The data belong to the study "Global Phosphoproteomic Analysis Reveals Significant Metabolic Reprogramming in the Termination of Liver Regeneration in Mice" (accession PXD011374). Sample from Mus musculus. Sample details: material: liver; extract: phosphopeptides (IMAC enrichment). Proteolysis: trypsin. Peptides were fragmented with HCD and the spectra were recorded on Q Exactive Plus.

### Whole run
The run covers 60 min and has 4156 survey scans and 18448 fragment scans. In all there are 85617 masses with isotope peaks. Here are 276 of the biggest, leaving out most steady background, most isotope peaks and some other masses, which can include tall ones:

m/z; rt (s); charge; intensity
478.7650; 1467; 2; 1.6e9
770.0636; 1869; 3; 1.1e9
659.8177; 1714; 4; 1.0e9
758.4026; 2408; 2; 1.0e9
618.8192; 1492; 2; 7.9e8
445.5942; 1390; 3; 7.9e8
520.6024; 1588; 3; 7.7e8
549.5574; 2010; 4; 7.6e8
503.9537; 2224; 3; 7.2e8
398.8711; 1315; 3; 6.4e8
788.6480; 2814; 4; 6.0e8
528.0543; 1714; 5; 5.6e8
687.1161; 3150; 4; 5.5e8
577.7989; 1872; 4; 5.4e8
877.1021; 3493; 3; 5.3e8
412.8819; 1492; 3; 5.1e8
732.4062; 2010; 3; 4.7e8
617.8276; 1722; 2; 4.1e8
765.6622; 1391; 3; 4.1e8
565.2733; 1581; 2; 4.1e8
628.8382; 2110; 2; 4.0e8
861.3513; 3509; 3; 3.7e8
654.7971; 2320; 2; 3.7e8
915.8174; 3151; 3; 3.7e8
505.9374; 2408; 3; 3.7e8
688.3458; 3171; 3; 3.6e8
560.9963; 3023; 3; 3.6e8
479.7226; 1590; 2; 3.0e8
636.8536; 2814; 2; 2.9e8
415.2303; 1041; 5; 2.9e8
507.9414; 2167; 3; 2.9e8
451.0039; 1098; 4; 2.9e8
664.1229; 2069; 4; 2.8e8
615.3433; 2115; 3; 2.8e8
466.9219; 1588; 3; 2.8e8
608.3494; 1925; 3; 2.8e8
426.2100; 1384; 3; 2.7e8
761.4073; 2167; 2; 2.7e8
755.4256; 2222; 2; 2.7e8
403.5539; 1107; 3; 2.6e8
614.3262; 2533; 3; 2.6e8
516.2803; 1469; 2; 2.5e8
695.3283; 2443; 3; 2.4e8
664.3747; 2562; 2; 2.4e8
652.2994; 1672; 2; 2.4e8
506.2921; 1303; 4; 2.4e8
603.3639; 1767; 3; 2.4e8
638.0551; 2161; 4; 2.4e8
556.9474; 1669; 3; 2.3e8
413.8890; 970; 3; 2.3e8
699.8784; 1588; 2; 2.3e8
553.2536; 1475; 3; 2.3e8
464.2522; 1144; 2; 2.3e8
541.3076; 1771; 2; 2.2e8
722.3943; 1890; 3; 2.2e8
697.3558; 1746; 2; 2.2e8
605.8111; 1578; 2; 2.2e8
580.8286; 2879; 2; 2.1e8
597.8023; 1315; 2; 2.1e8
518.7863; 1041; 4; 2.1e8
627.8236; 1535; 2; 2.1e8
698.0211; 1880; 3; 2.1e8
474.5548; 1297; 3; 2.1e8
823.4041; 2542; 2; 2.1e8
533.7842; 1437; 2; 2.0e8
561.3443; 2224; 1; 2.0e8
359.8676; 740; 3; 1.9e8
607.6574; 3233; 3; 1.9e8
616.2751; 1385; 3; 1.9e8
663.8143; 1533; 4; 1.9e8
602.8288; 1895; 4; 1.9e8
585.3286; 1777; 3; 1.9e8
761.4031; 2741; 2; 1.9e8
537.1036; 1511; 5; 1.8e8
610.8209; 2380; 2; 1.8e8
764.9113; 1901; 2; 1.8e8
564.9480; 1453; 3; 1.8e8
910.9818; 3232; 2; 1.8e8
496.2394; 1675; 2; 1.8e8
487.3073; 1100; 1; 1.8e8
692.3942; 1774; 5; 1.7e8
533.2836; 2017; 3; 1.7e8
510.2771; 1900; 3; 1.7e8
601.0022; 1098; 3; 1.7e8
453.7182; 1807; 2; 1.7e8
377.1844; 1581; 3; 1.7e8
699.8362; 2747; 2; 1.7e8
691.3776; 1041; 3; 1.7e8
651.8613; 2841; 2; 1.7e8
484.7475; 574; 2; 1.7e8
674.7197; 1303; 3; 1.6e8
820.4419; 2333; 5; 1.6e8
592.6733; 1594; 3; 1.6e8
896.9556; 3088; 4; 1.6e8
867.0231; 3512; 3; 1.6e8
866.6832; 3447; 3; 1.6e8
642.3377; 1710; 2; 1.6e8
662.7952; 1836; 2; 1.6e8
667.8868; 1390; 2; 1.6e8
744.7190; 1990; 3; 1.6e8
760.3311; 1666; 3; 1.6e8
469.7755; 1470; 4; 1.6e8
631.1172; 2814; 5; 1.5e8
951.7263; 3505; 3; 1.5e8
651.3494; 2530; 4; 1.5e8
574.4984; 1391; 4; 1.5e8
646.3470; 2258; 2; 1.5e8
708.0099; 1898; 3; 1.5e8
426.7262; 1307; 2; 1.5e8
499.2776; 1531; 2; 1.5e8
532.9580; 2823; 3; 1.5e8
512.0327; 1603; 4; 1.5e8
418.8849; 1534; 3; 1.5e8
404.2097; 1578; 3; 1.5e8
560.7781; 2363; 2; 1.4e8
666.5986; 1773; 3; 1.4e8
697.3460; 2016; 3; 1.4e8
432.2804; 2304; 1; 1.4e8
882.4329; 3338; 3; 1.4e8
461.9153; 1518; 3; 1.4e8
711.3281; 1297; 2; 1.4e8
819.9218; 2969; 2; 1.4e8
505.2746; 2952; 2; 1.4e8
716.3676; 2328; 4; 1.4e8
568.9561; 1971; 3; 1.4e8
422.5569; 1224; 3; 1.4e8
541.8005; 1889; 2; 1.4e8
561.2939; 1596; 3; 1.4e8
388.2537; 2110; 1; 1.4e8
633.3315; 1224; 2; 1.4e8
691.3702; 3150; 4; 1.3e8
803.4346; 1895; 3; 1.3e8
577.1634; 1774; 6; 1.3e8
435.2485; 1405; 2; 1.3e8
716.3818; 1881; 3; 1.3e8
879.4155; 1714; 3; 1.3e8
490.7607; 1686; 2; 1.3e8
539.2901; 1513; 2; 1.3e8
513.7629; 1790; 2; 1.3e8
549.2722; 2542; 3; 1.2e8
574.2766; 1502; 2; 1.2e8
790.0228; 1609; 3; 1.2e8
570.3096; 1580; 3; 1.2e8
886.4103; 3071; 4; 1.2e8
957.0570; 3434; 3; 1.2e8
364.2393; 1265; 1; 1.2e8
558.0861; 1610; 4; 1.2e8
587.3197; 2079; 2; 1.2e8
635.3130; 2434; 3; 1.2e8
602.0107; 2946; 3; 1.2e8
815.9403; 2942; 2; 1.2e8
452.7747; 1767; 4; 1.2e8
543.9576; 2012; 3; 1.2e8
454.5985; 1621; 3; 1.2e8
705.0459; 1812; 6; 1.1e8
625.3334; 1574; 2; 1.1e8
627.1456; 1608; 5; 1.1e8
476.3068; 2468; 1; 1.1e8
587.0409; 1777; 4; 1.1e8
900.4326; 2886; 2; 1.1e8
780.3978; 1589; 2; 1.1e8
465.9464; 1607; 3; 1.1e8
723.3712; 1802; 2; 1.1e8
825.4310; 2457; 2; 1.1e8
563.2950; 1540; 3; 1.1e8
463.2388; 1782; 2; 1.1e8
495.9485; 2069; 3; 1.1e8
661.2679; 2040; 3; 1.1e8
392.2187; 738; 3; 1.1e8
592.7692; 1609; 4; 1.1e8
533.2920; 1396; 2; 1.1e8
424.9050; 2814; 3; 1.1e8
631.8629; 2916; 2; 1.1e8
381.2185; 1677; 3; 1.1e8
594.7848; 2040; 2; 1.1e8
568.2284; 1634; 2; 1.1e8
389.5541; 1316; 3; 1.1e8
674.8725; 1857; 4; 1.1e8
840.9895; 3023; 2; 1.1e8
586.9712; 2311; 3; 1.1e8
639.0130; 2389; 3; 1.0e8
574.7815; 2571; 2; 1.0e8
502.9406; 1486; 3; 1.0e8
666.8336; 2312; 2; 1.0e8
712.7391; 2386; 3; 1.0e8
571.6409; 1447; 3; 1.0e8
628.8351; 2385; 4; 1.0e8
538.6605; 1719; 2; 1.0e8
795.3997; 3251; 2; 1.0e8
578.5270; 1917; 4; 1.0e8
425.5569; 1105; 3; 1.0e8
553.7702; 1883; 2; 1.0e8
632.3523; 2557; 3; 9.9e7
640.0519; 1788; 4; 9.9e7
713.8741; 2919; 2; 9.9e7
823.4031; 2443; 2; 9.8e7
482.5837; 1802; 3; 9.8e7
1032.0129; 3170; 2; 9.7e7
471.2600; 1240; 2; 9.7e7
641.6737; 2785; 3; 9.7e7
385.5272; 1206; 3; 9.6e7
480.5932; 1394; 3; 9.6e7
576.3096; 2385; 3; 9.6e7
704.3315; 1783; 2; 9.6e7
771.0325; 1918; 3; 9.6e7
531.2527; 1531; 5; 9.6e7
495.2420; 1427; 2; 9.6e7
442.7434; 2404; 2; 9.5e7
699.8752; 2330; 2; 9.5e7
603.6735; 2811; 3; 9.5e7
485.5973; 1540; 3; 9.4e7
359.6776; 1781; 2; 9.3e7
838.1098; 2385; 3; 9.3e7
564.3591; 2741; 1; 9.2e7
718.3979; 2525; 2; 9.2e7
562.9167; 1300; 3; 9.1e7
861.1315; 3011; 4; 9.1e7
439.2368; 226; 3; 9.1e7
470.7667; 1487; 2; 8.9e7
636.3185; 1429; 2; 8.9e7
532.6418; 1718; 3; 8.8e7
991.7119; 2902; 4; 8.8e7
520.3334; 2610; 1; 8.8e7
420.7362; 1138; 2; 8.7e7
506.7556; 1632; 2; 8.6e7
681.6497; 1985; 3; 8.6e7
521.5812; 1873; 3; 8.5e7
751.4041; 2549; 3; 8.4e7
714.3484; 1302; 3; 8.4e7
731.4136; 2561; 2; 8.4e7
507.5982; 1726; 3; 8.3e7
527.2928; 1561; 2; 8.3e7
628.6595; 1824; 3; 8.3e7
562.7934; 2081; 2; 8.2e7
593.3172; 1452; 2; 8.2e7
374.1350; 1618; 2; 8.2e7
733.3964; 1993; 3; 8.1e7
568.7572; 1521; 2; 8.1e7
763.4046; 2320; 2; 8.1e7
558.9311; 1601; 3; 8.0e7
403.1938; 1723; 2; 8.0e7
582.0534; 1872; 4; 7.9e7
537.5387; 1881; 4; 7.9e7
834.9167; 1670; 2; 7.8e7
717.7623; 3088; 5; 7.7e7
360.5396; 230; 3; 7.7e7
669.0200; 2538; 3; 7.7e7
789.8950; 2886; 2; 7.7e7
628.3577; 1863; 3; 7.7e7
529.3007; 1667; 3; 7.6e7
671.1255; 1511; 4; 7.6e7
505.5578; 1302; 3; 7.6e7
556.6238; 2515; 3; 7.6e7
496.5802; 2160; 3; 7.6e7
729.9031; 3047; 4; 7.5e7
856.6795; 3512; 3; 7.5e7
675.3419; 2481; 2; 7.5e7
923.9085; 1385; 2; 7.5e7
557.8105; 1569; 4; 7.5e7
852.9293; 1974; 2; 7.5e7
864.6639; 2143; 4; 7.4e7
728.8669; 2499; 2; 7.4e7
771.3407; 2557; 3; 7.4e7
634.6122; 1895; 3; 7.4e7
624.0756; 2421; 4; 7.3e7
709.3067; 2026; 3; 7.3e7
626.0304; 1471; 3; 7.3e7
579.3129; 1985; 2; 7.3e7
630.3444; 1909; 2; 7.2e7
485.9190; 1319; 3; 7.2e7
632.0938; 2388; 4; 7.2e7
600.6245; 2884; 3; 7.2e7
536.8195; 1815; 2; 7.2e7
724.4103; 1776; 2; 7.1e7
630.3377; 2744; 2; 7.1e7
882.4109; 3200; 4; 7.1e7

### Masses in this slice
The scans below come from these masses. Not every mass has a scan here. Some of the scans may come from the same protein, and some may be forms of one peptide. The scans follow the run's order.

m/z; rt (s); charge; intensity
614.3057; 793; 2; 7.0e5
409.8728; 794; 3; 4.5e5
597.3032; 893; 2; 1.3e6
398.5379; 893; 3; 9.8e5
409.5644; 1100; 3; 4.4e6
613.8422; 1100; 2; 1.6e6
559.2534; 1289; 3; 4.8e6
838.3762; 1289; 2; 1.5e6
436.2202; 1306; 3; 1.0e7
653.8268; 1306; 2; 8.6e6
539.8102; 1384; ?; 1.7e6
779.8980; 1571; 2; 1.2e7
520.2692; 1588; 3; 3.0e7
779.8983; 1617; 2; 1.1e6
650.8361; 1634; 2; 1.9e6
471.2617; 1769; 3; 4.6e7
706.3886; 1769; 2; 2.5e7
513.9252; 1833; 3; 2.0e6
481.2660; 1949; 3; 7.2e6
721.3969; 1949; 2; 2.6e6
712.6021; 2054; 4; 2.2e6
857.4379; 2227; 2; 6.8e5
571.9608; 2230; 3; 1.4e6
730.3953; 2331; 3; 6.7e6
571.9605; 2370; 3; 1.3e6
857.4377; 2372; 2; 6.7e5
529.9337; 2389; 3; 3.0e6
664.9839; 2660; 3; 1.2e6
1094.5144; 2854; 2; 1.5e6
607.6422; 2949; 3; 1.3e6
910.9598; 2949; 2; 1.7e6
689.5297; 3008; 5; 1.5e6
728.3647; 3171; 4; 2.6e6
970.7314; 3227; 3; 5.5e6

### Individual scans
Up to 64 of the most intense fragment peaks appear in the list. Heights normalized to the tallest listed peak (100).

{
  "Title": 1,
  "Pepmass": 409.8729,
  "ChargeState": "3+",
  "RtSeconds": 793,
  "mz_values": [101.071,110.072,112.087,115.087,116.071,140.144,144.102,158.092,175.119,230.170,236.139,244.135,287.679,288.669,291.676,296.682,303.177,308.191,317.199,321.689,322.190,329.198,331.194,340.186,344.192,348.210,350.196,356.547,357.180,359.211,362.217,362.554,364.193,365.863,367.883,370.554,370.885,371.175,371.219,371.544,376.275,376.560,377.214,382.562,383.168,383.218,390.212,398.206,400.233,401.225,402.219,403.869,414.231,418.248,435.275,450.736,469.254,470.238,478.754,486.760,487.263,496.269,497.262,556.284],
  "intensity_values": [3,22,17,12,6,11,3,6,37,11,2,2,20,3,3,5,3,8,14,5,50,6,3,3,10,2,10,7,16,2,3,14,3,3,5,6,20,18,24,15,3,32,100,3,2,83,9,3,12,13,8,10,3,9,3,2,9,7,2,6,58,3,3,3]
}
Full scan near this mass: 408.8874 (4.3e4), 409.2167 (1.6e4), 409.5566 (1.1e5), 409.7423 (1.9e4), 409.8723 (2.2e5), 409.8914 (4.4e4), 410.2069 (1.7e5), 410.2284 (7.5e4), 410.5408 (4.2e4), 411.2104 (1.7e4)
Possible sequences:
#1 [+229.1629]-STRS[+79.9663]PSQR (prob. 99%)
Marked peaks: 101.07 [imm. Q], 112.09 [imm. R-NH3], 158.09 [y1-NH3], 175.12 [y1], 230.17 [intact tag], 244.14 [y4 2+], 287.68 [b3 2+], 303.18 [y2], 317.20 [b1], 322.19 [b4-H3PO4 2+], 371.18 [b4 2+], 377.21 [p-H3PO4 3+], 390.21 [y3], 400.23 [b2-H2O], 403.87 [p-H2O 3+], 414.23 [b6-H3PO4 2+], 418.25 [b2], 469.25 [y4-H2O], 470.24 [y4-NH3], 487.26 [y4], 556.28 [y5-H3PO4]

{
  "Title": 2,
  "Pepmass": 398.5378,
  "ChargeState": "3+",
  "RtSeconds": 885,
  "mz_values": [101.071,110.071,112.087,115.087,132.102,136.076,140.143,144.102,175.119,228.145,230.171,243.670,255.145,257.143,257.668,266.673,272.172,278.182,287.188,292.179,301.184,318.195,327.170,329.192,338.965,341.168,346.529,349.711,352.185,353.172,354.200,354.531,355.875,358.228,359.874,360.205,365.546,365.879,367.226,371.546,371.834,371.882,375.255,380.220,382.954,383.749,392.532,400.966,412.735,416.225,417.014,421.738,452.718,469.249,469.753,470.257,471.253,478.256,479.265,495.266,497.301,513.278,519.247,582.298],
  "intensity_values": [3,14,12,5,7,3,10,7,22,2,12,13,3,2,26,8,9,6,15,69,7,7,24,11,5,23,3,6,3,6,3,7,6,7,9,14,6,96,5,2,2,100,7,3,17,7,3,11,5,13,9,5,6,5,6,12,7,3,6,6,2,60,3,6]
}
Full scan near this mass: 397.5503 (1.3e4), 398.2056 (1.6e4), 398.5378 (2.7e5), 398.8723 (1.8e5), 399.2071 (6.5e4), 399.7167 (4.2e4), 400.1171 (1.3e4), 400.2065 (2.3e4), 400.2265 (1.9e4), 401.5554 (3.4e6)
Possible sequences:
#1 [+229.1629]-QRS[+79.9663]PSGPR (prob. 99%)
Marked peaks: 101.07 [imm. Q], 112.09 [imm. R-NH3], 175.12 [y1], 230.17 [intact tag], 255.15 [y2-NH3], 257.14 [y5 2+], 257.67 [b2 2+], 272.17 [y2], 292.18 [b3-H3PO4 2+], 329.19 [y3], 341.17 [b3 2+], 358.23 [b1], 365.88 [p-H3PO4 3+], 392.53 [p-H2O 3+], 412.74 [b6-H3PO4 2+], 416.23 [y4], 452.72 [b6-H2O 2+], 495.27 [y5-H2O], 497.30 [b2-NH3], 513.28 [y5], 582.30 [y6-H3PO4]

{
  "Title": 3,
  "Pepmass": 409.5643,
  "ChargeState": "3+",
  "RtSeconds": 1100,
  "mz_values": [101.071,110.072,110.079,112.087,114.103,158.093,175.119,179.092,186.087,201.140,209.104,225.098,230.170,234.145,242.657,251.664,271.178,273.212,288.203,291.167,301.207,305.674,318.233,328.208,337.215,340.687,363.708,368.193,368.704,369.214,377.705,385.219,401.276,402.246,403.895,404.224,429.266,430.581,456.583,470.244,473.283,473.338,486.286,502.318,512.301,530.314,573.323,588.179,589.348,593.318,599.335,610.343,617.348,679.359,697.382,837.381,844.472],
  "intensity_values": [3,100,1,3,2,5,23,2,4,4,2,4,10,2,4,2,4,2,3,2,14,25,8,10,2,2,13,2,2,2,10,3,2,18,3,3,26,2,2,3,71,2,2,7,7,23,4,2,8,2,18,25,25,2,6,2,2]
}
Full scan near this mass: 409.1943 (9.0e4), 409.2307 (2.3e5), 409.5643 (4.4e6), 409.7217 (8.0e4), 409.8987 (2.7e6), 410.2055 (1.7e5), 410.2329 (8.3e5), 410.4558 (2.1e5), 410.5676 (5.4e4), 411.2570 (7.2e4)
Possible sequences:
#1 [+229.1629]-AQTSHANLR (prob. 99%)
Marked peaks: 101.07 [imm. Q], 110.07 [imm. H], 112.09 [imm. R-NH3], 158.09 [y1-NH3], 175.12 [y1], 186.09 [internal-AN], 209.10 [internal-HA], 225.10 [internal-SH], 230.17 [intact tag], 271.18 [y2-NH3], 273.21 [a1], 288.20 [y2], 301.21 [b1], 305.67 [y5 2+], 368.70 [b5-H2O 2+], 377.71 [b5 2+], 385.22 [y3-NH3], 402.25 [y3], 429.27 [b2], 470.24 [b7 2+], 473.28 [y4], 502.32 [a3], 512.30 [b3-H2O], 530.31 [b3], 589.35 [a4], 593.32 [y5-NH3], 599.34 [b4-H2O], 610.34 [y5], 617.35 [b4], 679.36 [y6-H2O]

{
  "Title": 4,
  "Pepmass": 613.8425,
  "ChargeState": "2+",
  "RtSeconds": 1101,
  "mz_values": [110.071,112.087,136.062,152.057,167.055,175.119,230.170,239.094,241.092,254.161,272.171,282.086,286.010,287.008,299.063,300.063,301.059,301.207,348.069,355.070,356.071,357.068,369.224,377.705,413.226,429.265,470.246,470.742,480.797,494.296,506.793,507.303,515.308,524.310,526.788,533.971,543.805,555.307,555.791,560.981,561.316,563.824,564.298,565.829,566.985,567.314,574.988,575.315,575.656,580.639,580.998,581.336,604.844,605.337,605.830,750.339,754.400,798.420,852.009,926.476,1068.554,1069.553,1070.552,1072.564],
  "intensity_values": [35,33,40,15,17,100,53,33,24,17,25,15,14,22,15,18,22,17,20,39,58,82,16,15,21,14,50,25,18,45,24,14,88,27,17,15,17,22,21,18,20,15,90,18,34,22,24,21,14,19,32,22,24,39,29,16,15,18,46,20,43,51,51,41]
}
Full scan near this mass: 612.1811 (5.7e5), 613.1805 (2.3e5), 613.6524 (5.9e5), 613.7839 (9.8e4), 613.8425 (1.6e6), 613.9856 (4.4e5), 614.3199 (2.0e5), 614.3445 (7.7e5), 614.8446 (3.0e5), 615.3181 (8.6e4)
The same neutral mass as scan 3, at another charge and at about the same time. Shared peaks include that scan's b1, b2, b5 2+, b7 2+ and y1.
Possible sequences:
#1 [+229.1629]-AQTSHANLR (prob. 99%)
Marked peaks: 110.07 [imm. H], 112.09 [imm. R-NH3], 175.12 [y1], 230.17 [intact tag], 301.21 [b1], 377.71 [b5 2+], 413.23 [b6 2+], 429.27 [b2], 470.25 [b7 2+], 526.79 [b8 2+], 604.84 [p-H2O 2+], 754.40 [b5], 798.42 [y7], 926.48 [y8]

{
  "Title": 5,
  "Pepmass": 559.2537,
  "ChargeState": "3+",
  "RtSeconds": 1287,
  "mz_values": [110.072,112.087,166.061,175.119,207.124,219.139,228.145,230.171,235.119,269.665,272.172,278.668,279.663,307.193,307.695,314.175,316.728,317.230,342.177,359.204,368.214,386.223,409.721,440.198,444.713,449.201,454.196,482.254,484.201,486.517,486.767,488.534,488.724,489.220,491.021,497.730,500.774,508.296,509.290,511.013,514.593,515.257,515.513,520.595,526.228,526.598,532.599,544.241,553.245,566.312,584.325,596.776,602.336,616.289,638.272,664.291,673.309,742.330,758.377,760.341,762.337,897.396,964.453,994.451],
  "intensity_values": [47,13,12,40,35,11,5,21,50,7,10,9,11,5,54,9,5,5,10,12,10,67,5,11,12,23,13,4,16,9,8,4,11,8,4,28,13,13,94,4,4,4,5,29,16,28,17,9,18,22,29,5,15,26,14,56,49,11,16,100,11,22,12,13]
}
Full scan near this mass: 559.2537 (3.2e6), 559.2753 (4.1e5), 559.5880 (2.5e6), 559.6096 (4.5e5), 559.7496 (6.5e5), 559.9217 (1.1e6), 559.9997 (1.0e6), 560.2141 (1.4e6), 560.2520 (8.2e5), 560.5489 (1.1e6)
Possible sequences:
#1 [+229.1629]-SS[+79.9663]PTPHSGPC[+57.0215]PSR (prob. 75%)
#2 [+229.1629]-S[+79.9663]SPTPHSGPC[+57.0215]PSR (prob. 25%)
These differ only in where the modification sits.
Marked peaks (first sequence): 110.07 [imm. H], 112.09 [imm. R-NH3], 175.12 [y1], 207.12 [internal-PH-CO], 230.17 [intact tag], 235.12 [internal-PH], 342.18 [y3-NH3], 359.20 [y3], 386.22 [b2-H3PO4], 409.72 [b6-H3PO4 2+], 440.20 [y8-H2O 2+], 449.20 [y8 2+], 484.20 [b2], 488.72 [y9-H2O 2+], 489.22 [y9-NH3 2+], 497.73 [y9 2+], 526.60 [p-H3PO4 3+], 553.25 [p-H2O 3+], 584.33 [b4-H3PO4], 596.78 [y11 2+], 616.29 [y5], 664.29 [b4-H2O], 673.31 [y6], 742.33 [y7-H2O], 760.34 [y7], 897.40 [y8], 994.45 [y9]

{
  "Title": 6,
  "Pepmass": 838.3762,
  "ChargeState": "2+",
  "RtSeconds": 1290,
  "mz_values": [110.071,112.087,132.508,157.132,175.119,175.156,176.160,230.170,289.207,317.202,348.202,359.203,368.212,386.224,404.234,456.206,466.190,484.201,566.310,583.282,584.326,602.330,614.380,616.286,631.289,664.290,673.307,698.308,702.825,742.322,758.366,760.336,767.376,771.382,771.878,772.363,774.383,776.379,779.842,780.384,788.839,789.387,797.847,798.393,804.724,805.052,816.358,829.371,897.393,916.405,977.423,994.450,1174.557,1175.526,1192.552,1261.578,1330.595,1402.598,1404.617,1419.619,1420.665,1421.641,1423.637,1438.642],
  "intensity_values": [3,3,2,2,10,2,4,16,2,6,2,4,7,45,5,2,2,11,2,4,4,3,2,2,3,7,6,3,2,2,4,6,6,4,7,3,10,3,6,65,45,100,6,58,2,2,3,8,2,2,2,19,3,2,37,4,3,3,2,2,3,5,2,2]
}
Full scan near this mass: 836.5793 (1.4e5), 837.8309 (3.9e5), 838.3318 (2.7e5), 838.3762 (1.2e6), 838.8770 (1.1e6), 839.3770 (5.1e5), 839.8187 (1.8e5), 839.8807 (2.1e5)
Possible sequences:
#1 [+229.1629]-SS[+79.9663]PTPHSGPC[+57.0215]PSR (prob. 99%)
Marked peaks: 110.07 [imm. H], 112.09 [imm. R-NH3], 175.12 [y1], 230.17 [intact tag], 289.21 [a1], 317.20 [b1], 359.20 [y3], 386.22 [b2-H3PO4], 456.21 [a2], 466.19 [b2-H2O], 484.20 [b2], 584.33 [b4-H3PO4], 616.29 [y5], 631.29 [y12-H3PO4 2+], 664.29 [b4-H2O], 673.31 [y6], 742.32 [y7-H2O], 760.34 [y7], 789.39 [p-H3PO4 2+], 829.37 [p-H2O 2+], 897.39 [y8], 916.41 [b6], 977.42 [y9-NH3], 994.45 [y9], 1175.53 [y11-NH3], 1192.55 [y11], 1261.58 [y12-H3PO4]

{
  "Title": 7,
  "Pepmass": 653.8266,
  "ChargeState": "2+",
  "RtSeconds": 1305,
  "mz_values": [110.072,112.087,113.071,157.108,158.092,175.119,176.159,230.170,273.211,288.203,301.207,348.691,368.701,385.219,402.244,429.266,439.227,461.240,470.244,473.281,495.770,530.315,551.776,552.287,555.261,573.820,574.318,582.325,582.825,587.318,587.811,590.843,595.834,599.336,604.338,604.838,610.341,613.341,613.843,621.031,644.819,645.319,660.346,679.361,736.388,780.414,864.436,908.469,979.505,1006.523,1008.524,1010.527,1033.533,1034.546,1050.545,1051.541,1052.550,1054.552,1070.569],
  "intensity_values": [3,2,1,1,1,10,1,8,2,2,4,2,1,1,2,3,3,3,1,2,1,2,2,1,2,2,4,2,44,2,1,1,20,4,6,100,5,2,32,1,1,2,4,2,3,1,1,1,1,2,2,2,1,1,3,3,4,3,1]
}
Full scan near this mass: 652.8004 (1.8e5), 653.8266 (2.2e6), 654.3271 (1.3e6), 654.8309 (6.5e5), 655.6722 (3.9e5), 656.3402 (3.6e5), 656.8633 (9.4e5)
Against scan 3, this peptide measures about 79.97 Da heavier. Shared peaks include scan 3's b1, b2, b3, y1, y2, y3, y4 and y5.
Possible sequences:
#1 [+229.1629]-AQTS[+79.9663]HANLR (prob. 98%)
Marked peaks: 110.07 [imm. H], 112.09 [imm. R-NH3], 157.11 [y1-H2O], 158.09 [y1-NH3], 175.12 [y1], 230.17 [intact tag], 273.21 [a1], 288.20 [y2], 301.21 [b1], 368.70 [b5-H3PO4 2+], 385.22 [y3-NH3], 402.24 [y3], 429.27 [b2], 461.24 [b7-H3PO4 2+], 473.28 [y4], 530.32 [b3], 599.34 [b4-H3PO4], 604.84 [p-H3PO4 2+], 610.34 [y5], 644.82 [p-H2O 2+], 645.32 [p-NH3 2+], 679.36 [y6-H3PO4], 736.39 [b5-H3PO4], 780.41 [y7-H3PO4], 908.47 [y8-H3PO4]

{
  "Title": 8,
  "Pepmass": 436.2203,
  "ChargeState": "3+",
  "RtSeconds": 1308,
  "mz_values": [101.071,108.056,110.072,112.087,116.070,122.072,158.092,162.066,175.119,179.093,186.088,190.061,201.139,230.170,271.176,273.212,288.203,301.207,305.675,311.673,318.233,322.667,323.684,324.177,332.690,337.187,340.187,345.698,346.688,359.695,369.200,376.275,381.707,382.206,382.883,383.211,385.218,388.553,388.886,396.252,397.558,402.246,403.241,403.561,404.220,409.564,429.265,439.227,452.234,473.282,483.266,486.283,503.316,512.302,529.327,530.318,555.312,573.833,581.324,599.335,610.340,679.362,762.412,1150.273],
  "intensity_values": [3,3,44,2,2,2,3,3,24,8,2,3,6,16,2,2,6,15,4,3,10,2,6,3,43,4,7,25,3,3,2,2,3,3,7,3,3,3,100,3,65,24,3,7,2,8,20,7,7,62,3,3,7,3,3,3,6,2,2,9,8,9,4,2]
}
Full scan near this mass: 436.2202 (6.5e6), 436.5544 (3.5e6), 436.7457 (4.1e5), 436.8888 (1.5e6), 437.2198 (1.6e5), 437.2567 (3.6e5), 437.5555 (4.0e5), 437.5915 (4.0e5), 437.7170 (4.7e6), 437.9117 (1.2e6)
Same neutral mass as scan 7, at another charge and at about the same time. Recurring here: scan 7's b1, b2, b3, y1, y2, y3, y4 and y5.
Possible sequences:
#1 [+229.1629]-AQTS[+79.9663]HANLR (prob. 99%)
Marked peaks: 101.07 [imm. Q], 110.07 [imm. H], 112.09 [imm. R-NH3], 158.09 [y1-NH3], 175.12 [y1], 230.17 [intact tag], 271.18 [y2-NH3], 273.21 [a1], 288.20 [y2], 301.21 [b1], 305.68 [y5 2+], 340.19 [y6-H3PO4 2+], 385.22 [y3-NH3], 402.25 [y3], 403.56 [p-H3PO4 3+], 404.22 [b6-H3PO4 2+], 429.27 [b2], 473.28 [y4], 512.30 [b3-H2O], 530.32 [b3], 599.34 [b4-H3PO4], 610.34 [y5], 679.36 [y6-H3PO4]

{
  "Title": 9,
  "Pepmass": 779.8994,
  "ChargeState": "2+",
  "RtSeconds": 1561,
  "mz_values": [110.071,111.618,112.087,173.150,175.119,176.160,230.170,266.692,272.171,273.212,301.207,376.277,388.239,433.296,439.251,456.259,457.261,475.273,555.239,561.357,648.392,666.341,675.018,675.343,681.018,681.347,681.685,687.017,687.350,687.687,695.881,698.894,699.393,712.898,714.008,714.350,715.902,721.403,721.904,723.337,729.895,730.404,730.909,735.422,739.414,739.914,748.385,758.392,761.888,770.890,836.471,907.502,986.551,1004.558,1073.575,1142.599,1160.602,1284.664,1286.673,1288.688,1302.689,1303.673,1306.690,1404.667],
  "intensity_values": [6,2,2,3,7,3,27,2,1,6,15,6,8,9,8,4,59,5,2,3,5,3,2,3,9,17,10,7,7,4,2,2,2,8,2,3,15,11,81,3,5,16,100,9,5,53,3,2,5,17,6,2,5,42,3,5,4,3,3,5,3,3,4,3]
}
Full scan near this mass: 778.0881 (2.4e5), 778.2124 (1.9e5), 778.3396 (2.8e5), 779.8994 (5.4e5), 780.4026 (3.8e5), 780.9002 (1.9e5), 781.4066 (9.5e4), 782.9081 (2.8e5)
Possible sequences:
#1 [+229.1629]-ASS[+79.9663]PATSSQGK[+229.1629] (prob. 99%)
Marked peaks: 230.17 [intact tag], 273.21 [a1], 301.21 [b1], 376.28 [y1], 388.24 [b2], 433.30 [y2], 457.26 [b3-H3PO4], 555.24 [b3], 561.36 [y3], 648.39 [y4], 723.34 [b5], 730.91 [p-H3PO4 2+], 735.42 [y5], 770.89 [p-H2O 2+], 836.47 [y6], 907.50 [y7], 986.55 [y8-H2O], 1004.56 [y8], 1073.58 [y9-H3PO4], 1160.60 [y10-H3PO4]

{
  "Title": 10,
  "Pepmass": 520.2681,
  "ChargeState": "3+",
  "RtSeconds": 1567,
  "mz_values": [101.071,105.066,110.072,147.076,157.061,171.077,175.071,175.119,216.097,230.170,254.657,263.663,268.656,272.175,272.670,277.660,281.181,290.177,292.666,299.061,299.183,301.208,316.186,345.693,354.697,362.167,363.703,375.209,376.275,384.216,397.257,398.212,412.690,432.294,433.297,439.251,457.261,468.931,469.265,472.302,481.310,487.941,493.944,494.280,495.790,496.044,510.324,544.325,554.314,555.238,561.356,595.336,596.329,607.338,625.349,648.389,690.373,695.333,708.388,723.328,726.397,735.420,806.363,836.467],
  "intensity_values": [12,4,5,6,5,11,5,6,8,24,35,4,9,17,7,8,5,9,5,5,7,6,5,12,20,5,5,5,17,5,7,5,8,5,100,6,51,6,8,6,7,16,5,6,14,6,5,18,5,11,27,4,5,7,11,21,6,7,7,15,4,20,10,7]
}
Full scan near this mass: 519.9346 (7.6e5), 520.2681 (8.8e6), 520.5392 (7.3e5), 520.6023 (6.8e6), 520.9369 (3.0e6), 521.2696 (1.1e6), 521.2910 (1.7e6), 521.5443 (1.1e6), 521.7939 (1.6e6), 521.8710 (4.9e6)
The same neutral mass as scan 9, at another charge and at about the same time. Recurring here: scan 9's b3, b5, y1, y2, y3, y4, y5 and y6.
Possible sequences:
#1 [+229.1629]-ASS[+79.9663]PATSSQGK[+229.1629] (prob. 75%)
#2 [+229.1629]-AS[+79.9663]SPATSSQGK[+229.1629] (prob. 25%)
These differ only in where the modification sits.
Marked peaks (first sequence): 101.07 [imm. Q], 147.08 [internal-SS-CO], 157.06 [internal-SS-H2O], 175.07 [internal-SS], 216.10 [internal-SQ], 230.17 [intact tag], 272.67 [y3-NH3 2+], 281.18 [y3 2+], 301.21 [b1], 316.19 [y4-NH3 2+], 376.28 [y1], 433.30 [y2], 457.26 [b3-H3PO4], 544.33 [y3-NH3], 554.31 [b4-H3PO4], 555.24 [b3], 561.36 [y3], 625.35 [b5-H3PO4], 648.39 [y4], 695.33 [a5], 723.33 [b5], 726.40 [b6-H3PO4], 735.42 [y5], 806.36 [b6-H2O], 836.47 [y6]

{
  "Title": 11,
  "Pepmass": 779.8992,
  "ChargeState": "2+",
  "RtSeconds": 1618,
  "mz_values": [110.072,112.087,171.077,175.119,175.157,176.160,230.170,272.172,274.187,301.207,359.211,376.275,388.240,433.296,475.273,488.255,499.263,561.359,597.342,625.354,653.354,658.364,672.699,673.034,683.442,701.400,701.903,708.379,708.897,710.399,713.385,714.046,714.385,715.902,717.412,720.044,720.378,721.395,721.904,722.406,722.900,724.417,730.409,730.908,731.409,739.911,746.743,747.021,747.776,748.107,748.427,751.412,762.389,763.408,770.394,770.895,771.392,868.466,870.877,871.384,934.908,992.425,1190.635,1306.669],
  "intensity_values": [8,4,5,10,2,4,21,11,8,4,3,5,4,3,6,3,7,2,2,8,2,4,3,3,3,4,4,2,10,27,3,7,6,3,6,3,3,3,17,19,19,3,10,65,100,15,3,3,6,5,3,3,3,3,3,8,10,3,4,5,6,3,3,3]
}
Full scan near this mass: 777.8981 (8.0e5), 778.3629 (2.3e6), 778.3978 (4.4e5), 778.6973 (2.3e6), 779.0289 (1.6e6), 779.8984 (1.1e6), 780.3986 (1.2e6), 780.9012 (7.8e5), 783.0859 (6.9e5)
The same precursor as scan 9. A modification may sit on another residue here, which would move the fragments between the two sites. Shared peaks include that scan's b1, b2, y1, y2 and y3.
Possible sequences:
#1 [+229.1629]-ASSPATS[+79.9663]SQGK[+229.1629] (prob. 50%)
#2 [+229.1629]-ASSPATSS[+79.9663]QGK[+229.1629] (prob. 35%)
#3 [+229.1629]-ASS[+79.9663]PATSSQGK[+229.1629] (prob. 5%)
These differ only in where the modification sits.
Marked peaks (first sequence): 230.17 [intact tag], 301.21 [b1], 359.21 [y5-H3PO4 2+], 376.28 [y1], 388.24 [b2], 433.30 [y2], 475.27 [b3], 561.36 [y3], 625.35 [b5-H2O], 717.41 [y5-H3PO4], 730.91 [p-H3PO4 2+], 731.41 [p-H3PO4 2+ M+1], 770.90 [p-H2O 2+], 771.39 [p-NH3 2+]

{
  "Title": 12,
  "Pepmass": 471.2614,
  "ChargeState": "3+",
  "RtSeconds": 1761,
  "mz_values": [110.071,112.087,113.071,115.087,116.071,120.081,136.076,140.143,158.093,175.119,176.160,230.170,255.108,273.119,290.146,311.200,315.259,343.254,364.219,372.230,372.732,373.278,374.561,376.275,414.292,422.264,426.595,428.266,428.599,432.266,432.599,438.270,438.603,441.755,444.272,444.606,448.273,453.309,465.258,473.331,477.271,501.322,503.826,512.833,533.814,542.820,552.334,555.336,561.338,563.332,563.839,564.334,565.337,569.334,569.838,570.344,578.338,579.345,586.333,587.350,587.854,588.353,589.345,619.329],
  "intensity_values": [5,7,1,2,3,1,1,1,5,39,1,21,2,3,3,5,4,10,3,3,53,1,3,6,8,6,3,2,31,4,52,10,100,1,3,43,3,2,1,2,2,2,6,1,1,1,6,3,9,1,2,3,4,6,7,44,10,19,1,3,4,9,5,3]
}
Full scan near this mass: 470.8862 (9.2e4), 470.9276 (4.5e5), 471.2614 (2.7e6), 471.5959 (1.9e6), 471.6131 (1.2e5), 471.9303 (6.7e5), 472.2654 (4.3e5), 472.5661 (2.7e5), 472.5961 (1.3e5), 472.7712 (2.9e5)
Possible sequences:
#1 [+229.1629]-LASS[+79.9663]PK[+229.1629]DR (prob. 98%)
Marked peaks: 112.09 [imm. R-NH3], 158.09 [y1-NH3], 175.12 [y1], 230.17 [intact tag], 273.12 [y2-NH3], 290.15 [y2], 315.26 [a1], 343.25 [b1], 364.22 [y4-NH3 2+], 372.73 [y4 2+], 414.29 [b2], 438.60 [p-H3PO4 3+], 465.26 [p-H2O 3+], 473.33 [a3], 501.32 [b3], 512.83 [b6-H3PO4 2+], 570.34 [b4-H3PO4], 619.33 [b7 2+]

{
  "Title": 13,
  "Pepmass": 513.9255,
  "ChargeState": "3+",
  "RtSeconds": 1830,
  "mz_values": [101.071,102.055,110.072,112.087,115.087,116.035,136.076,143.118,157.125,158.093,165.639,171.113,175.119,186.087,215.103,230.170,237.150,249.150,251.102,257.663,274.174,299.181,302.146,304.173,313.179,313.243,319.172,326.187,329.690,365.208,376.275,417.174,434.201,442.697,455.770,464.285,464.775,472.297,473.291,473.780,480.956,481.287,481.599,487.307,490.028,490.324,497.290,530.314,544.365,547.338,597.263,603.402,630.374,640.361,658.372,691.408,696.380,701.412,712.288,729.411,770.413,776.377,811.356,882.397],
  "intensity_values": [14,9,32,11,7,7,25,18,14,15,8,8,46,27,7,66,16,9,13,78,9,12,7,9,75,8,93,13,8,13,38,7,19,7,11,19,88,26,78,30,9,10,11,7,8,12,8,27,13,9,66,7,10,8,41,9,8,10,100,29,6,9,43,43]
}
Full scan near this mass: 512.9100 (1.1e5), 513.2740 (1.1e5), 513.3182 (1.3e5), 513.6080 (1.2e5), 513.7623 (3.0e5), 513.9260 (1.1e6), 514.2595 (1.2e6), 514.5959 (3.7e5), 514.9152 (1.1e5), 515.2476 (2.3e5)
Possible sequences: unidentified

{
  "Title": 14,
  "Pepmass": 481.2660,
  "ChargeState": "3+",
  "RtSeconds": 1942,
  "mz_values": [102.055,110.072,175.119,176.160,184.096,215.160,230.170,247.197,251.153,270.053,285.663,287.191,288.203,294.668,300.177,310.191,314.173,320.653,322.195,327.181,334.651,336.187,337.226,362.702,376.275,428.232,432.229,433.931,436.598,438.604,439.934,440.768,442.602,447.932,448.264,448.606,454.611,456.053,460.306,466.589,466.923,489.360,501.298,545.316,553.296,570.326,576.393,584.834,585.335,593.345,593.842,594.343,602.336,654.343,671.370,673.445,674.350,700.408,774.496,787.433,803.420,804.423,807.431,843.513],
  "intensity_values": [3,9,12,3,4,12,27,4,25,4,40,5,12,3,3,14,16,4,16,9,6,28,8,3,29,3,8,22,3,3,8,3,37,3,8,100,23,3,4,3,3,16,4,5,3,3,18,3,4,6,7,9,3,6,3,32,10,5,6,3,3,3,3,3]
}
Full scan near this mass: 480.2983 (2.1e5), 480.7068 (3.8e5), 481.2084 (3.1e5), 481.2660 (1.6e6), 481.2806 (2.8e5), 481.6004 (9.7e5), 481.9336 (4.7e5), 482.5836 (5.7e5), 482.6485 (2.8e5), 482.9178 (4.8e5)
Possible sequences:
#1 [+229.1629]-RDS[+79.9663]TPSLK[+229.1629] (prob. 98%)
Marked peaks: 230.17 [intact tag], 251.15 [b2 2+], 285.66 [b3-H3PO4 2+], 334.65 [b3 2+], 336.19 [b4-H3PO4 2+], 337.23 [y4 2+], 376.28 [y1], 428.23 [b6-H3PO4 2+], 448.61 [p-H3PO4 3+], 489.36 [y2], 501.30 [b2], 570.33 [b3-H3PO4], 576.39 [y3], 671.37 [b4-H3PO4], 673.45 [y4], 774.50 [y5], 843.51 [y6-H3PO4]

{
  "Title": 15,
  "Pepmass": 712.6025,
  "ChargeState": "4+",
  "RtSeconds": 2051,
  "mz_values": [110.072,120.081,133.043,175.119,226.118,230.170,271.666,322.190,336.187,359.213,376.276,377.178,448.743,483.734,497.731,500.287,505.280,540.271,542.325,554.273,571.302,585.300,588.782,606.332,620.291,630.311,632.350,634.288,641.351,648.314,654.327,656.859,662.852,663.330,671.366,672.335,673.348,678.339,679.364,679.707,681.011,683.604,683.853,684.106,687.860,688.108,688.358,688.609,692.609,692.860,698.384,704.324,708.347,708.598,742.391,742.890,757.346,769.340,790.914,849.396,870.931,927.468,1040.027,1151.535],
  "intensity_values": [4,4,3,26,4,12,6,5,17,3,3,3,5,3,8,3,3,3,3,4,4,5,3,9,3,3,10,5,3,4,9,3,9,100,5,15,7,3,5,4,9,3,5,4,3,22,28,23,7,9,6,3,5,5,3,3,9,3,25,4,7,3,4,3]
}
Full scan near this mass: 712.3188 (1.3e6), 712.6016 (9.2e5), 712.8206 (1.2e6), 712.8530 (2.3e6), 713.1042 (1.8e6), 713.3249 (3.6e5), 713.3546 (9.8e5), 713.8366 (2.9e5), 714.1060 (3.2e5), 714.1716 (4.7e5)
Possible sequences:
#1 [+229.1629]-RSS[+79.9663]EPQLC[+57.0215]PGNTPK[+229.1629]PPGESDR (prob. 50%)
#2 [+229.1629]-RS[+79.9663]SEPQLC[+57.0215]PGNTPK[+229.1629]PPGESDR (prob. 45%)
These differ only in where the modification sits.
Marked peaks (first sequence): 133.04 [imm. C(cam)], 175.12 [y1], 230.17 [intact tag], 271.67 [b3-H3PO4 2+], 336.19 [b4-H3PO4 2+], 377.18 [y3], 448.74 [b6-H3PO4 2+], 497.73 [b6 2+], 505.28 [b7-H3PO4 2+], 542.33 [b3-H3PO4], 554.27 [b7 2+], 585.30 [b8-H3PO4 2+], 606.33 [y9 2+], 634.29 [b8 2+], 656.86 [y10 2+], 671.37 [b4-H3PO4], 688.11 [p-H3PO4 4+], 688.36 [p-H3PO4 4+ M+1], 688.61 [p-H3PO4 4+ M+2], 708.35 [p-NH3 4+], 708.60 [p-NH3 4+ M+1], 742.39 [y12 2+], 742.89 [y12 2+ M+1], 757.35 [y7], 769.34 [b4], 790.91 [y13 2+], 870.93 [y14 2+], 927.47 [y15 2+], 1040.03 [y17 2+]

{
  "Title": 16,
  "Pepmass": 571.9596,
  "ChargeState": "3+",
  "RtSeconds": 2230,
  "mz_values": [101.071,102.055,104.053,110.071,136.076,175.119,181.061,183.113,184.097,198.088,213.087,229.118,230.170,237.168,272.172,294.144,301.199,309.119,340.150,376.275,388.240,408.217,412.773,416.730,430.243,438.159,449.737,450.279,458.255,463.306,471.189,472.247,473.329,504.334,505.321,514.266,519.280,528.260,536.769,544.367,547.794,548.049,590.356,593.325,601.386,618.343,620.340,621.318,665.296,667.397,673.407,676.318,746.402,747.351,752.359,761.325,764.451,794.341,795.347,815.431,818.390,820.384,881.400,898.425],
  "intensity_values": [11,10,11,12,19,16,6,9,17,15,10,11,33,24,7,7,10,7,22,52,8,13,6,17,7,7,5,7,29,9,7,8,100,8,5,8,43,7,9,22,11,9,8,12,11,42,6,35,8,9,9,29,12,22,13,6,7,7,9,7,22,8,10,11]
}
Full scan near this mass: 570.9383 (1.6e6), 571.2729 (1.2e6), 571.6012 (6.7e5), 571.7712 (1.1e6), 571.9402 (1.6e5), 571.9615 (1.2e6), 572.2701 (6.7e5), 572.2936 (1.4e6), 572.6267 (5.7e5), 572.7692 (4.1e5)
Possible sequences:
#1 [+229.1629]-ASMVQS[+79.9663]QEAPK[+229.1629] (prob. 99%)
Marked peaks: 101.07 [imm. Q], 102.06 [imm. E], 104.05 [imm. M], 230.17 [intact tag], 237.17 [y2 2+], 376.28 [y1], 388.24 [b2], 473.33 [y2], 519.28 [b3], 544.37 [y3], 590.36 [a4], 618.34 [b4], 673.41 [y4], 746.40 [b5], 815.43 [b6-H3PO4]

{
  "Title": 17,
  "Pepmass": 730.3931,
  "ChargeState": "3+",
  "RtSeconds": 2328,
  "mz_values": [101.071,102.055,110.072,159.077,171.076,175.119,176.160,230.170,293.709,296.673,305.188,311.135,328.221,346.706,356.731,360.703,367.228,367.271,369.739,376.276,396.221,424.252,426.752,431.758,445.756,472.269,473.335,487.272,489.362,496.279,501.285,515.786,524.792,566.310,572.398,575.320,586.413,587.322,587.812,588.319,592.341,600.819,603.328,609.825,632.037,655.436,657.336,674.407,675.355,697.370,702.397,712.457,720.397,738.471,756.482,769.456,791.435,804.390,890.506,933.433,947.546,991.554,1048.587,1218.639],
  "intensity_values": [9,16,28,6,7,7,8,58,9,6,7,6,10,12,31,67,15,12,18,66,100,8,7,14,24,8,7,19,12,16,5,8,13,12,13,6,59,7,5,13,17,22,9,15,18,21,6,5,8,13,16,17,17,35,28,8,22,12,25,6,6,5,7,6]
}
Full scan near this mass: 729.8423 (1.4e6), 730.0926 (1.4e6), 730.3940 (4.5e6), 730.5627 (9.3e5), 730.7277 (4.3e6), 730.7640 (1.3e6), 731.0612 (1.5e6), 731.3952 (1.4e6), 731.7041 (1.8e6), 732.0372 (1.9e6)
Possible sequences:
#1 [+229.1629]-HGPAQAVTGTSVTS[+79.9663]PIK[+229.1629] (prob. 98%)
Marked peaks: 101.07 [imm. Q], 110.07 [imm. H], 159.08 [internal-TG], 230.17 [intact tag], 293.71 [y3 2+], 296.67 [b4 2+], 328.22 [y4-H3PO4 2+], 360.70 [b5 2+], 367.23 [b1], 376.28 [y1], 396.22 [b6 2+], 424.25 [b2], 445.76 [b7 2+], 487.27 [b8-H2O 2+], 489.36 [y2], 496.28 [b8 2+], 515.79 [b9-H2O 2+], 524.79 [b9 2+], 566.31 [b10-H2O 2+], 575.32 [b10 2+], 586.41 [y3], 592.34 [b4], 609.83 [b11-H2O 2+], 655.44 [y4-H3PO4], 702.40 [b5-H2O], 720.40 [b5], 756.48 [y5-H3PO4], 791.44 [b6], 890.51 [b7], 991.55 [b8], 1218.64 [b11-H2O]

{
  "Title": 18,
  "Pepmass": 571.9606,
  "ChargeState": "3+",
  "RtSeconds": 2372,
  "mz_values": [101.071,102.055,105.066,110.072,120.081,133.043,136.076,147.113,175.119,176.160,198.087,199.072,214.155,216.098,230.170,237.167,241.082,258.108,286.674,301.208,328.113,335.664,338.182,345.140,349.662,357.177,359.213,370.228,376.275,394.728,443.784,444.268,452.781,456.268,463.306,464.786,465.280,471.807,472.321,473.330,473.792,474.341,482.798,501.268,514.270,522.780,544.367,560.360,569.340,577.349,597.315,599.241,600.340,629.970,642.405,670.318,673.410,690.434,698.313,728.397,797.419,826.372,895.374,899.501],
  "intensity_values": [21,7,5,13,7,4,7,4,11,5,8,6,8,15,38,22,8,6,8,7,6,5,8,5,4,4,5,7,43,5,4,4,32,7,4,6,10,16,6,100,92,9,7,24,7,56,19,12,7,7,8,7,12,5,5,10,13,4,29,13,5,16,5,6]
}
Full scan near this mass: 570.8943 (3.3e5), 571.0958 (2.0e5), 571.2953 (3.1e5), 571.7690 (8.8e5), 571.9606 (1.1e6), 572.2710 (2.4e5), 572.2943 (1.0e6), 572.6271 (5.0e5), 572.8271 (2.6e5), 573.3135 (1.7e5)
Same precursor as scan 16, but 2 min later. A modification may sit on another residue here, which would move the fragments between the two sites. Shared peaks include scan 16's y1, y2, y2 2+, y3 and y4.
Possible sequences:
#1 [+229.1629]-AS[+79.9663]MVQSQEAPK[+229.1629] (prob. 99%)
Marked peaks: 101.07 [imm. Q], 102.06 [imm. E], 230.17 [intact tag], 237.17 [y2 2+], 301.21 [b1], 345.14 [internal-SQE], 370.23 [b2-H3PO4], 376.28 [y1], 473.33 [y2], 501.27 [b3-H3PO4], 544.37 [y3], 599.24 [b3], 600.34 [b4-H3PO4], 670.32 [a4], 673.41 [y4], 698.31 [b4], 728.40 [b5-H3PO4], 826.37 [b5]

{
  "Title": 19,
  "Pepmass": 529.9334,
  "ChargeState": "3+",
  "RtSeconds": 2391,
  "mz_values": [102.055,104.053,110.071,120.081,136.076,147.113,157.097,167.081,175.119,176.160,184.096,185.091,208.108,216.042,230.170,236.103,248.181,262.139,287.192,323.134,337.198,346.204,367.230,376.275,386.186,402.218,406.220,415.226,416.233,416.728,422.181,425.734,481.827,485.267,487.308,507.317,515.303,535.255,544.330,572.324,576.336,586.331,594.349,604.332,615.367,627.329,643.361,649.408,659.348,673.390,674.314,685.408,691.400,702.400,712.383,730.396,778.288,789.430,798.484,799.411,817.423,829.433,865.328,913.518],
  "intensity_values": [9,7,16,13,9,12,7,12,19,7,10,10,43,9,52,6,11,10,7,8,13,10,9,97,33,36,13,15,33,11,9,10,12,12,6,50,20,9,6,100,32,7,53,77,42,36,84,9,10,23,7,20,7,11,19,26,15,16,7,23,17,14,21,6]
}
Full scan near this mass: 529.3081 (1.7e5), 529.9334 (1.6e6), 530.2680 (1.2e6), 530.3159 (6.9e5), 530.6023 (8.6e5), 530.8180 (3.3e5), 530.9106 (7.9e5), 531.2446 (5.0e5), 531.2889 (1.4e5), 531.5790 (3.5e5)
Possible sequences:
#1 [+229.1629]-GDLGASSPS[+79.9663]MK[+229.1629] (prob. 90%)
#2 [+229.1629]-GDLGASS[+79.9663]PSMK[+229.1629] (prob. 10%)
These differ only in where the modification sits.
Marked peaks (first sequence): 104.05 [imm. M], 157.10 [internal-SP-CO], 167.08 [internal-SP-H2O], 185.09 [internal-SP], 230.17 [intact tag], 287.19 [b1], 337.20 [y4-H3PO4 2+], 376.28 [y1], 386.19 [y4 2+], 402.22 [b2], 487.31 [a3], 507.32 [y2], 515.30 [b3], 544.33 [a4], 572.32 [b4], 576.34 [y3-H3PO4], 615.37 [a5], 643.36 [b5], 673.39 [y4-H3PO4], 674.31 [y3], 702.40 [a6], 712.38 [b6-H2O], 730.40 [b6], 789.43 [a7], 799.41 [b7-H2O], 817.42 [b7]

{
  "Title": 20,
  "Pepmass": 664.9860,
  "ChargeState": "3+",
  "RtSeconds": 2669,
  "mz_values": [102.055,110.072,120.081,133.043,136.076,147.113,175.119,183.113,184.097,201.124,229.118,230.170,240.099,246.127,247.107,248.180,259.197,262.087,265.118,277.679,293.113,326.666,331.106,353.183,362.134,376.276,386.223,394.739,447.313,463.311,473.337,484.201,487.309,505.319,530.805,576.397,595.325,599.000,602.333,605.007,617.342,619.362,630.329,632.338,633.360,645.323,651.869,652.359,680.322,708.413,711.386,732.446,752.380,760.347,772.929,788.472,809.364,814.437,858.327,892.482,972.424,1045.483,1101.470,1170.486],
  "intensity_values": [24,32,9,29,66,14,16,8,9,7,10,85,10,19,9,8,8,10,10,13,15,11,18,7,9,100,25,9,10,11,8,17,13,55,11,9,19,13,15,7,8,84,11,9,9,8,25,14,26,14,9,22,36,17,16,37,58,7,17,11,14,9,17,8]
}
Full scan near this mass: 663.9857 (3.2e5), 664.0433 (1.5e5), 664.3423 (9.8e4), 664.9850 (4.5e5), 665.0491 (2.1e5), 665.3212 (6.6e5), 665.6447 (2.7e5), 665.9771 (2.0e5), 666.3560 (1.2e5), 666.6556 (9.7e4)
Possible sequences:
#1 [+229.1629]-SS[+79.9663]PVEYEC[+57.0215]INEK[+229.1629] (prob. 80%)
#2 [+229.1629]-S[+79.9663]SPVEYEC[+57.0215]INEK[+229.1629] (prob. 15%)
These differ only in where the modification sits.
Marked peaks (first sequence): 102.06 [imm. E], 133.04 [imm. C(cam)], 136.08 [imm. Y], 201.12 [internal-VE-CO], 229.12 [internal-VE], 230.17 [intact tag], 265.12 [internal-EY-CO], 293.11 [internal-EY], 376.28 [y1], 386.22 [b2-H3PO4], 484.20 [b2], 487.31 [y2-H2O], 505.32 [y2], 602.33 [y3-NH3], 619.36 [y3], 680.32 [b4], 711.39 [b5-H3PO4], 732.45 [y4], 809.36 [b5], 892.48 [y5], 972.42 [b6], 1101.47 [b7]

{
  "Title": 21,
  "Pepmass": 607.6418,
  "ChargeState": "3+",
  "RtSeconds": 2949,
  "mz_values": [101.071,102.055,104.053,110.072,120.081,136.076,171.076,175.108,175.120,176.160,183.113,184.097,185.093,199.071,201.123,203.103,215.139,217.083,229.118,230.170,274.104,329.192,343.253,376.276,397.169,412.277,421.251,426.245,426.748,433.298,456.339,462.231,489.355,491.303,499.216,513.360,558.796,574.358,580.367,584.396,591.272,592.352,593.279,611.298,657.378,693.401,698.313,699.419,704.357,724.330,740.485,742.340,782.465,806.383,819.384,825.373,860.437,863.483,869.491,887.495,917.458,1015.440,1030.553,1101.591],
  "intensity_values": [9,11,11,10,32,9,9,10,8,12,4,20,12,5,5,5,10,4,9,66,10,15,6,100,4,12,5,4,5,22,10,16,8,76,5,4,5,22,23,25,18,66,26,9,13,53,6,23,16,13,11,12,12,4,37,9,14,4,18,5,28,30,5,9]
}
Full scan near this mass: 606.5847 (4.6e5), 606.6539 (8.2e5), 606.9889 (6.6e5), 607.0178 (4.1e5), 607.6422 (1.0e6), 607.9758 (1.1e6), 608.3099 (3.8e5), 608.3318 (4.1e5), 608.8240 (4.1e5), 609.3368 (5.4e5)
Possible sequences:
#1 [+229.1629]-S[+79.9663]ITMTDGLTTDK[+229.1629] (prob. 98%)
Marked peaks: 104.05 [imm. M], 175.11 [internal-TT-CO], 185.09 [internal-TT-H2O], 199.07 [internal-TD-H2O], 203.10 [internal-TT], 215.14 [internal-IT], 217.08 [internal-TD], 230.17 [intact tag], 274.10 [internal-TDG], 376.28 [y1], 397.17 [b1], 412.28 [b2-H3PO4], 491.30 [y2], 592.35 [y3], 611.30 [b3], 693.40 [y4], 724.33 [b4-H2O], 742.34 [b4], 825.37 [b5-H2O], 860.44 [b6-H3PO4], 917.46 [b7-H3PO4], 1015.44 [b7], 1030.55 [b8-H3PO4]

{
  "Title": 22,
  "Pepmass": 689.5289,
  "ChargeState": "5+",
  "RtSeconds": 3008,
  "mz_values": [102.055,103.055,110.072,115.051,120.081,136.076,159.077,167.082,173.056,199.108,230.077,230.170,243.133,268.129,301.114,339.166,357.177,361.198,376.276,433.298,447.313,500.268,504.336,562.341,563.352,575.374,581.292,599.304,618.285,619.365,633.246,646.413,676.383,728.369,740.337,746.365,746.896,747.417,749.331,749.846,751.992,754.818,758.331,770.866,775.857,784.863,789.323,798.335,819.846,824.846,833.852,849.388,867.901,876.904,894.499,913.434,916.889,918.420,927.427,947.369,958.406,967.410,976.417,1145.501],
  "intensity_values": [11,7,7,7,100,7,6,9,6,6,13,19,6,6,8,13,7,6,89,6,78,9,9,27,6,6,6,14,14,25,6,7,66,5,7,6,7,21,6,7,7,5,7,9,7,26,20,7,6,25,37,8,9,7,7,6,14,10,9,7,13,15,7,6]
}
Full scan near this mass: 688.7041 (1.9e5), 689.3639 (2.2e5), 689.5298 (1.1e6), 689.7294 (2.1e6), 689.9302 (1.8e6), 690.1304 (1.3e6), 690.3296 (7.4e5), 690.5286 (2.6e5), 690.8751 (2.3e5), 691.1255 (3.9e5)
Possible sequences:
#1 [+229.1629]-SNS[+79.9663]FSDEREFSAPSTPTGTLEFAGGDAK[+229.1629] (prob. 45%)
#2 [+229.1629]-S[+79.9663]NSFSDEREFSAPSTPTGTLEFAGGDAK[+229.1629] (prob. 40%)
#3 [+229.1629]-SNSFS[+79.9663]DEREFSAPSTPTGTLEFAGGDAK[+229.1629] (prob. 10%)
These differ only in where the modification sits.
Marked peaks (first sequence): 102.06 [imm. E], 115.05 [internal-GG], 120.08 [imm. F], 159.08 [internal-SA], 173.06 [internal-GD], 199.11 [internal-TP], 230.08 [internal-GGD], 230.17 [intact tag], 243.13 [internal-LE], 301.11 [internal-AGGD], 357.18 [internal-APST], 376.28 [y1], 447.31 [y2], 500.27 [b3-H3PO4], 562.34 [y3], 599.30 [internal-PTGTLE], 619.37 [y4], 676.38 [y5], 746.90 [y13 2+], 747.42 [y6], 754.82 [b10 2+], 784.86 [b12-H3PO4 2+], 789.32 [b11-H2O 2+], 798.34 [b11 2+], 824.85 [b12-H2O 2+], 833.85 [b12 2+], 849.39 [b6-H3PO4], 876.90 [b14-H3PO4 2+], 916.89 [b14-H2O 2+], 927.43 [b15-H3PO4 2+], 947.37 [b6], 967.41 [b15-H2O 2+], 976.42 [b15 2+], 1145.50 [b19-H2O 2+]

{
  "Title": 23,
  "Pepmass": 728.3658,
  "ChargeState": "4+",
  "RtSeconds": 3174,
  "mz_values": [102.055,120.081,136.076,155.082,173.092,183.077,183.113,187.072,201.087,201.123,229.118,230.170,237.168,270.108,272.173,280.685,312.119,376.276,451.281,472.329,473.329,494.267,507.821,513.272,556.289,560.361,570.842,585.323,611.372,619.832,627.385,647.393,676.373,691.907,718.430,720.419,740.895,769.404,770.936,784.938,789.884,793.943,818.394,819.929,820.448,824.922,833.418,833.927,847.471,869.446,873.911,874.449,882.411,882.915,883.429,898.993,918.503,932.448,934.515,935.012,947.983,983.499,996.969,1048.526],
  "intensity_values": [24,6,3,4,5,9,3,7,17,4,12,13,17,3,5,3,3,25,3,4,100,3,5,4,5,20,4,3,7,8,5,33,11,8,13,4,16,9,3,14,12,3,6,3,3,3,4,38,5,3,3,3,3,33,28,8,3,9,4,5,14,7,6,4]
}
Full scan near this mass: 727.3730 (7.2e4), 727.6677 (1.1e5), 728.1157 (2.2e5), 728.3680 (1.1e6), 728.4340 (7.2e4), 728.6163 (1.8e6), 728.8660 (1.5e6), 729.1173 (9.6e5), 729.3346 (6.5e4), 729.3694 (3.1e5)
Possible sequences:
#1 [+229.1629]-SSK[+229.1629]AS[+79.9663]LGS[+79.9663]LEGEVEAEASSPK[+229.1629] (prob. 40%)
#2 [+229.1629]-S[+79.9663]SK[+229.1629]ASLGS[+79.9663]LEGEVEAEASSPK[+229.1629] (prob. 35%)
#3 [+229.1629]-SS[+79.9663]K[+229.1629]ASLGS[+79.9663]LEGEVEAEASSPK[+229.1629] (prob. 25%)
These differ only in where the modification sits.
Marked peaks (first sequence): 102.06 [imm. E], 173.09 [internal-EA-CO], 183.08 [internal-EA-H2O], 187.07 [internal-EG], 201.09 [internal-EA], 201.12 [internal-EV-CO], 229.12 [internal-EV], 230.17 [intact tag], 237.17 [y2 2+], 272.17 [y3-NH3 2+], 280.69 [y3 2+], 376.28 [y1], 451.28 [b5-H3PO4 2+], 473.33 [y2], 507.82 [b6-H3PO4 2+], 560.36 [y3], 585.32 [b7 2+], 619.83 [b8-H3PO4 2+], 647.39 [y4], 676.37 [b9-H3PO4 2+], 718.43 [y5], 740.90 [b10-H3PO4 2+], 769.40 [b11-H3PO4 2+], 789.88 [b10 2+], 818.39 [b11 2+], 833.93 [b12-H3PO4 2+], 847.47 [y6], 873.91 [b12-H2O 2+], 882.92 [b12 2+], 918.50 [y7], 932.45 [b13 2+], 947.98 [b14-H3PO4 2+], 983.50 [b15-H3PO4 2+], 996.97 [b14 2+]

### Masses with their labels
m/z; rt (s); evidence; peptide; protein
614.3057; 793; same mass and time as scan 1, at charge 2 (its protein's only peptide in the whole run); [+229.1629]-STRS[+79.9663]PSQR; Gpatch8 (rests on one peptide)
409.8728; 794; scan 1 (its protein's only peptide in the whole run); [+229.1629]-STRS[+79.9663]PSQR; Gpatch8 (rests on one peptide)
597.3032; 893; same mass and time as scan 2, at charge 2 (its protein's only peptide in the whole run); [+229.1629]-QRS[+79.9663]PSGPR; Pcnt (rests on one peptide)
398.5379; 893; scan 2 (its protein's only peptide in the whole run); [+229.1629]-QRS[+79.9663]PSGPR; Pcnt (rests on one peptide)
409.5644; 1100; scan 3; [+229.1629]-AQTSHANLR; Rrbp1
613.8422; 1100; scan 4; [+229.1629]-AQTSHANLR; Rrbp1
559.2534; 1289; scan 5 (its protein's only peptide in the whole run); [+229.1629]-SS[+79.9663]PTPHSGPC[+57.0215]PSR (site uncertain); Prr5 (rests on one peptide)
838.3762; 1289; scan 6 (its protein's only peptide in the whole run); [+229.1629]-SS[+79.9663]PTPHSGPC[+57.0215]PSR; Prr5 (rests on one peptide)
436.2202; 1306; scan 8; [+229.1629]-AQTS[+79.9663]HANLR; Rrbp1
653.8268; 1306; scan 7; [+229.1629]-AQTS[+79.9663]HANLR; Rrbp1
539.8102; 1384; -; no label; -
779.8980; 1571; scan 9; [+229.1629]-ASS[+79.9663]PATSSQGK[+229.1629]; Rrbp1
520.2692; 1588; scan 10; [+229.1629]-ASS[+79.9663]PATSSQGK[+229.1629] (site uncertain); Rrbp1
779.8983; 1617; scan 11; [+229.1629]-ASSPATS[+79.9663]SQGK[+229.1629] (site uncertain); Rrbp1
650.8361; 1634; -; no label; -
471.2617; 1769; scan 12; [+229.1629]-LASS[+79.9663]PK[+229.1629]DR; Rrbp1
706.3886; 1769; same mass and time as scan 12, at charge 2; [+229.1629]-LASS[+79.9663]PK[+229.1629]DR; Rrbp1
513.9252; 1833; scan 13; no label; -
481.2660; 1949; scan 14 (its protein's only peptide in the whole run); [+229.1629]-RDS[+79.9663]TPSLK[+229.1629]; Ldlrap1 (rests on one peptide)
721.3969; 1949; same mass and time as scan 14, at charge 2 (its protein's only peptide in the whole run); [+229.1629]-RDS[+79.9663]TPSLK[+229.1629]; Ldlrap1 (rests on one peptide)
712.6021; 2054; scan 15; [+229.1629]-RSS[+79.9663]EPQLC[+57.0215]PGNTPK[+229.1629]PPGESDR (site uncertain); Sh2d3c
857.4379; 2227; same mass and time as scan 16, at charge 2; [+229.1629]-ASMVQS[+79.9663]QEAPK[+229.1629]; Rrbp1
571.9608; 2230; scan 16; [+229.1629]-ASMVQS[+79.9663]QEAPK[+229.1629]; Rrbp1
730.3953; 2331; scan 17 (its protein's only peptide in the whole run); [+229.1629]-HGPAQAVTGTSVTS[+79.9663]PIK[+229.1629]; Ccnt2 (rests on one peptide)
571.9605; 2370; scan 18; [+229.1629]-AS[+79.9663]MVQSQEAPK[+229.1629]; Rrbp1
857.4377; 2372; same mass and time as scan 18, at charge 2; [+229.1629]-AS[+79.9663]MVQSQEAPK[+229.1629]; Rrbp1
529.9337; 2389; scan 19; [+229.1629]-GDLGASSPS[+79.9663]MK[+229.1629] (site uncertain); Ahnak
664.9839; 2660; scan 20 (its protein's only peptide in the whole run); [+229.1629]-SS[+79.9663]PVEYEC[+57.0215]INEK[+229.1629] (site uncertain); Cpne3 (rests on one peptide)
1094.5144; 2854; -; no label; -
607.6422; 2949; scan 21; [+229.1629]-S[+79.9663]ITMTDGLTTDK[+229.1629]; Sh2d3c
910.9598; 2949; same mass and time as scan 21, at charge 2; [+229.1629]-S[+79.9663]ITMTDGLTTDK[+229.1629]; Sh2d3c
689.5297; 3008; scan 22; [+229.1629]-SNS[+79.9663]FSDEREFSAPSTPTGTLEFAGGDAK[+229.1629] (site uncertain); Ahnak
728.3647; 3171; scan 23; [+229.1629]-SSK[+229.1629]AS[+79.9663]LGS[+79.9663]LEGEVEAEASSPK[+229.1629] (site uncertain); Ahnak
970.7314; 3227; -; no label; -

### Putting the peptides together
- Scans 3, 4, 7, 8, 9, 10, 11, 12, 16 and 18: 4 peptides of Ribosome-binding protein 1 (Rrbp1, Q99PL5). These scans cover residues 132-139, 189-199, 813-823 and 1097-1105 of its 1605 residues.
- Scans 15 and 21: 2 peptides of SH2 domain-containing protein 3C (Sh2d3c, Q9QZS8). These scans cover residues 354-365 and 440-460 of its 854 residues.
- Scans 19, 22 and 23: 3 peptides of AHNAK nucleoprotein (Ahnak, E9Q616). These scans cover residues 5093-5103, 5518-5538 and 5553-5580 of its 5656 residues.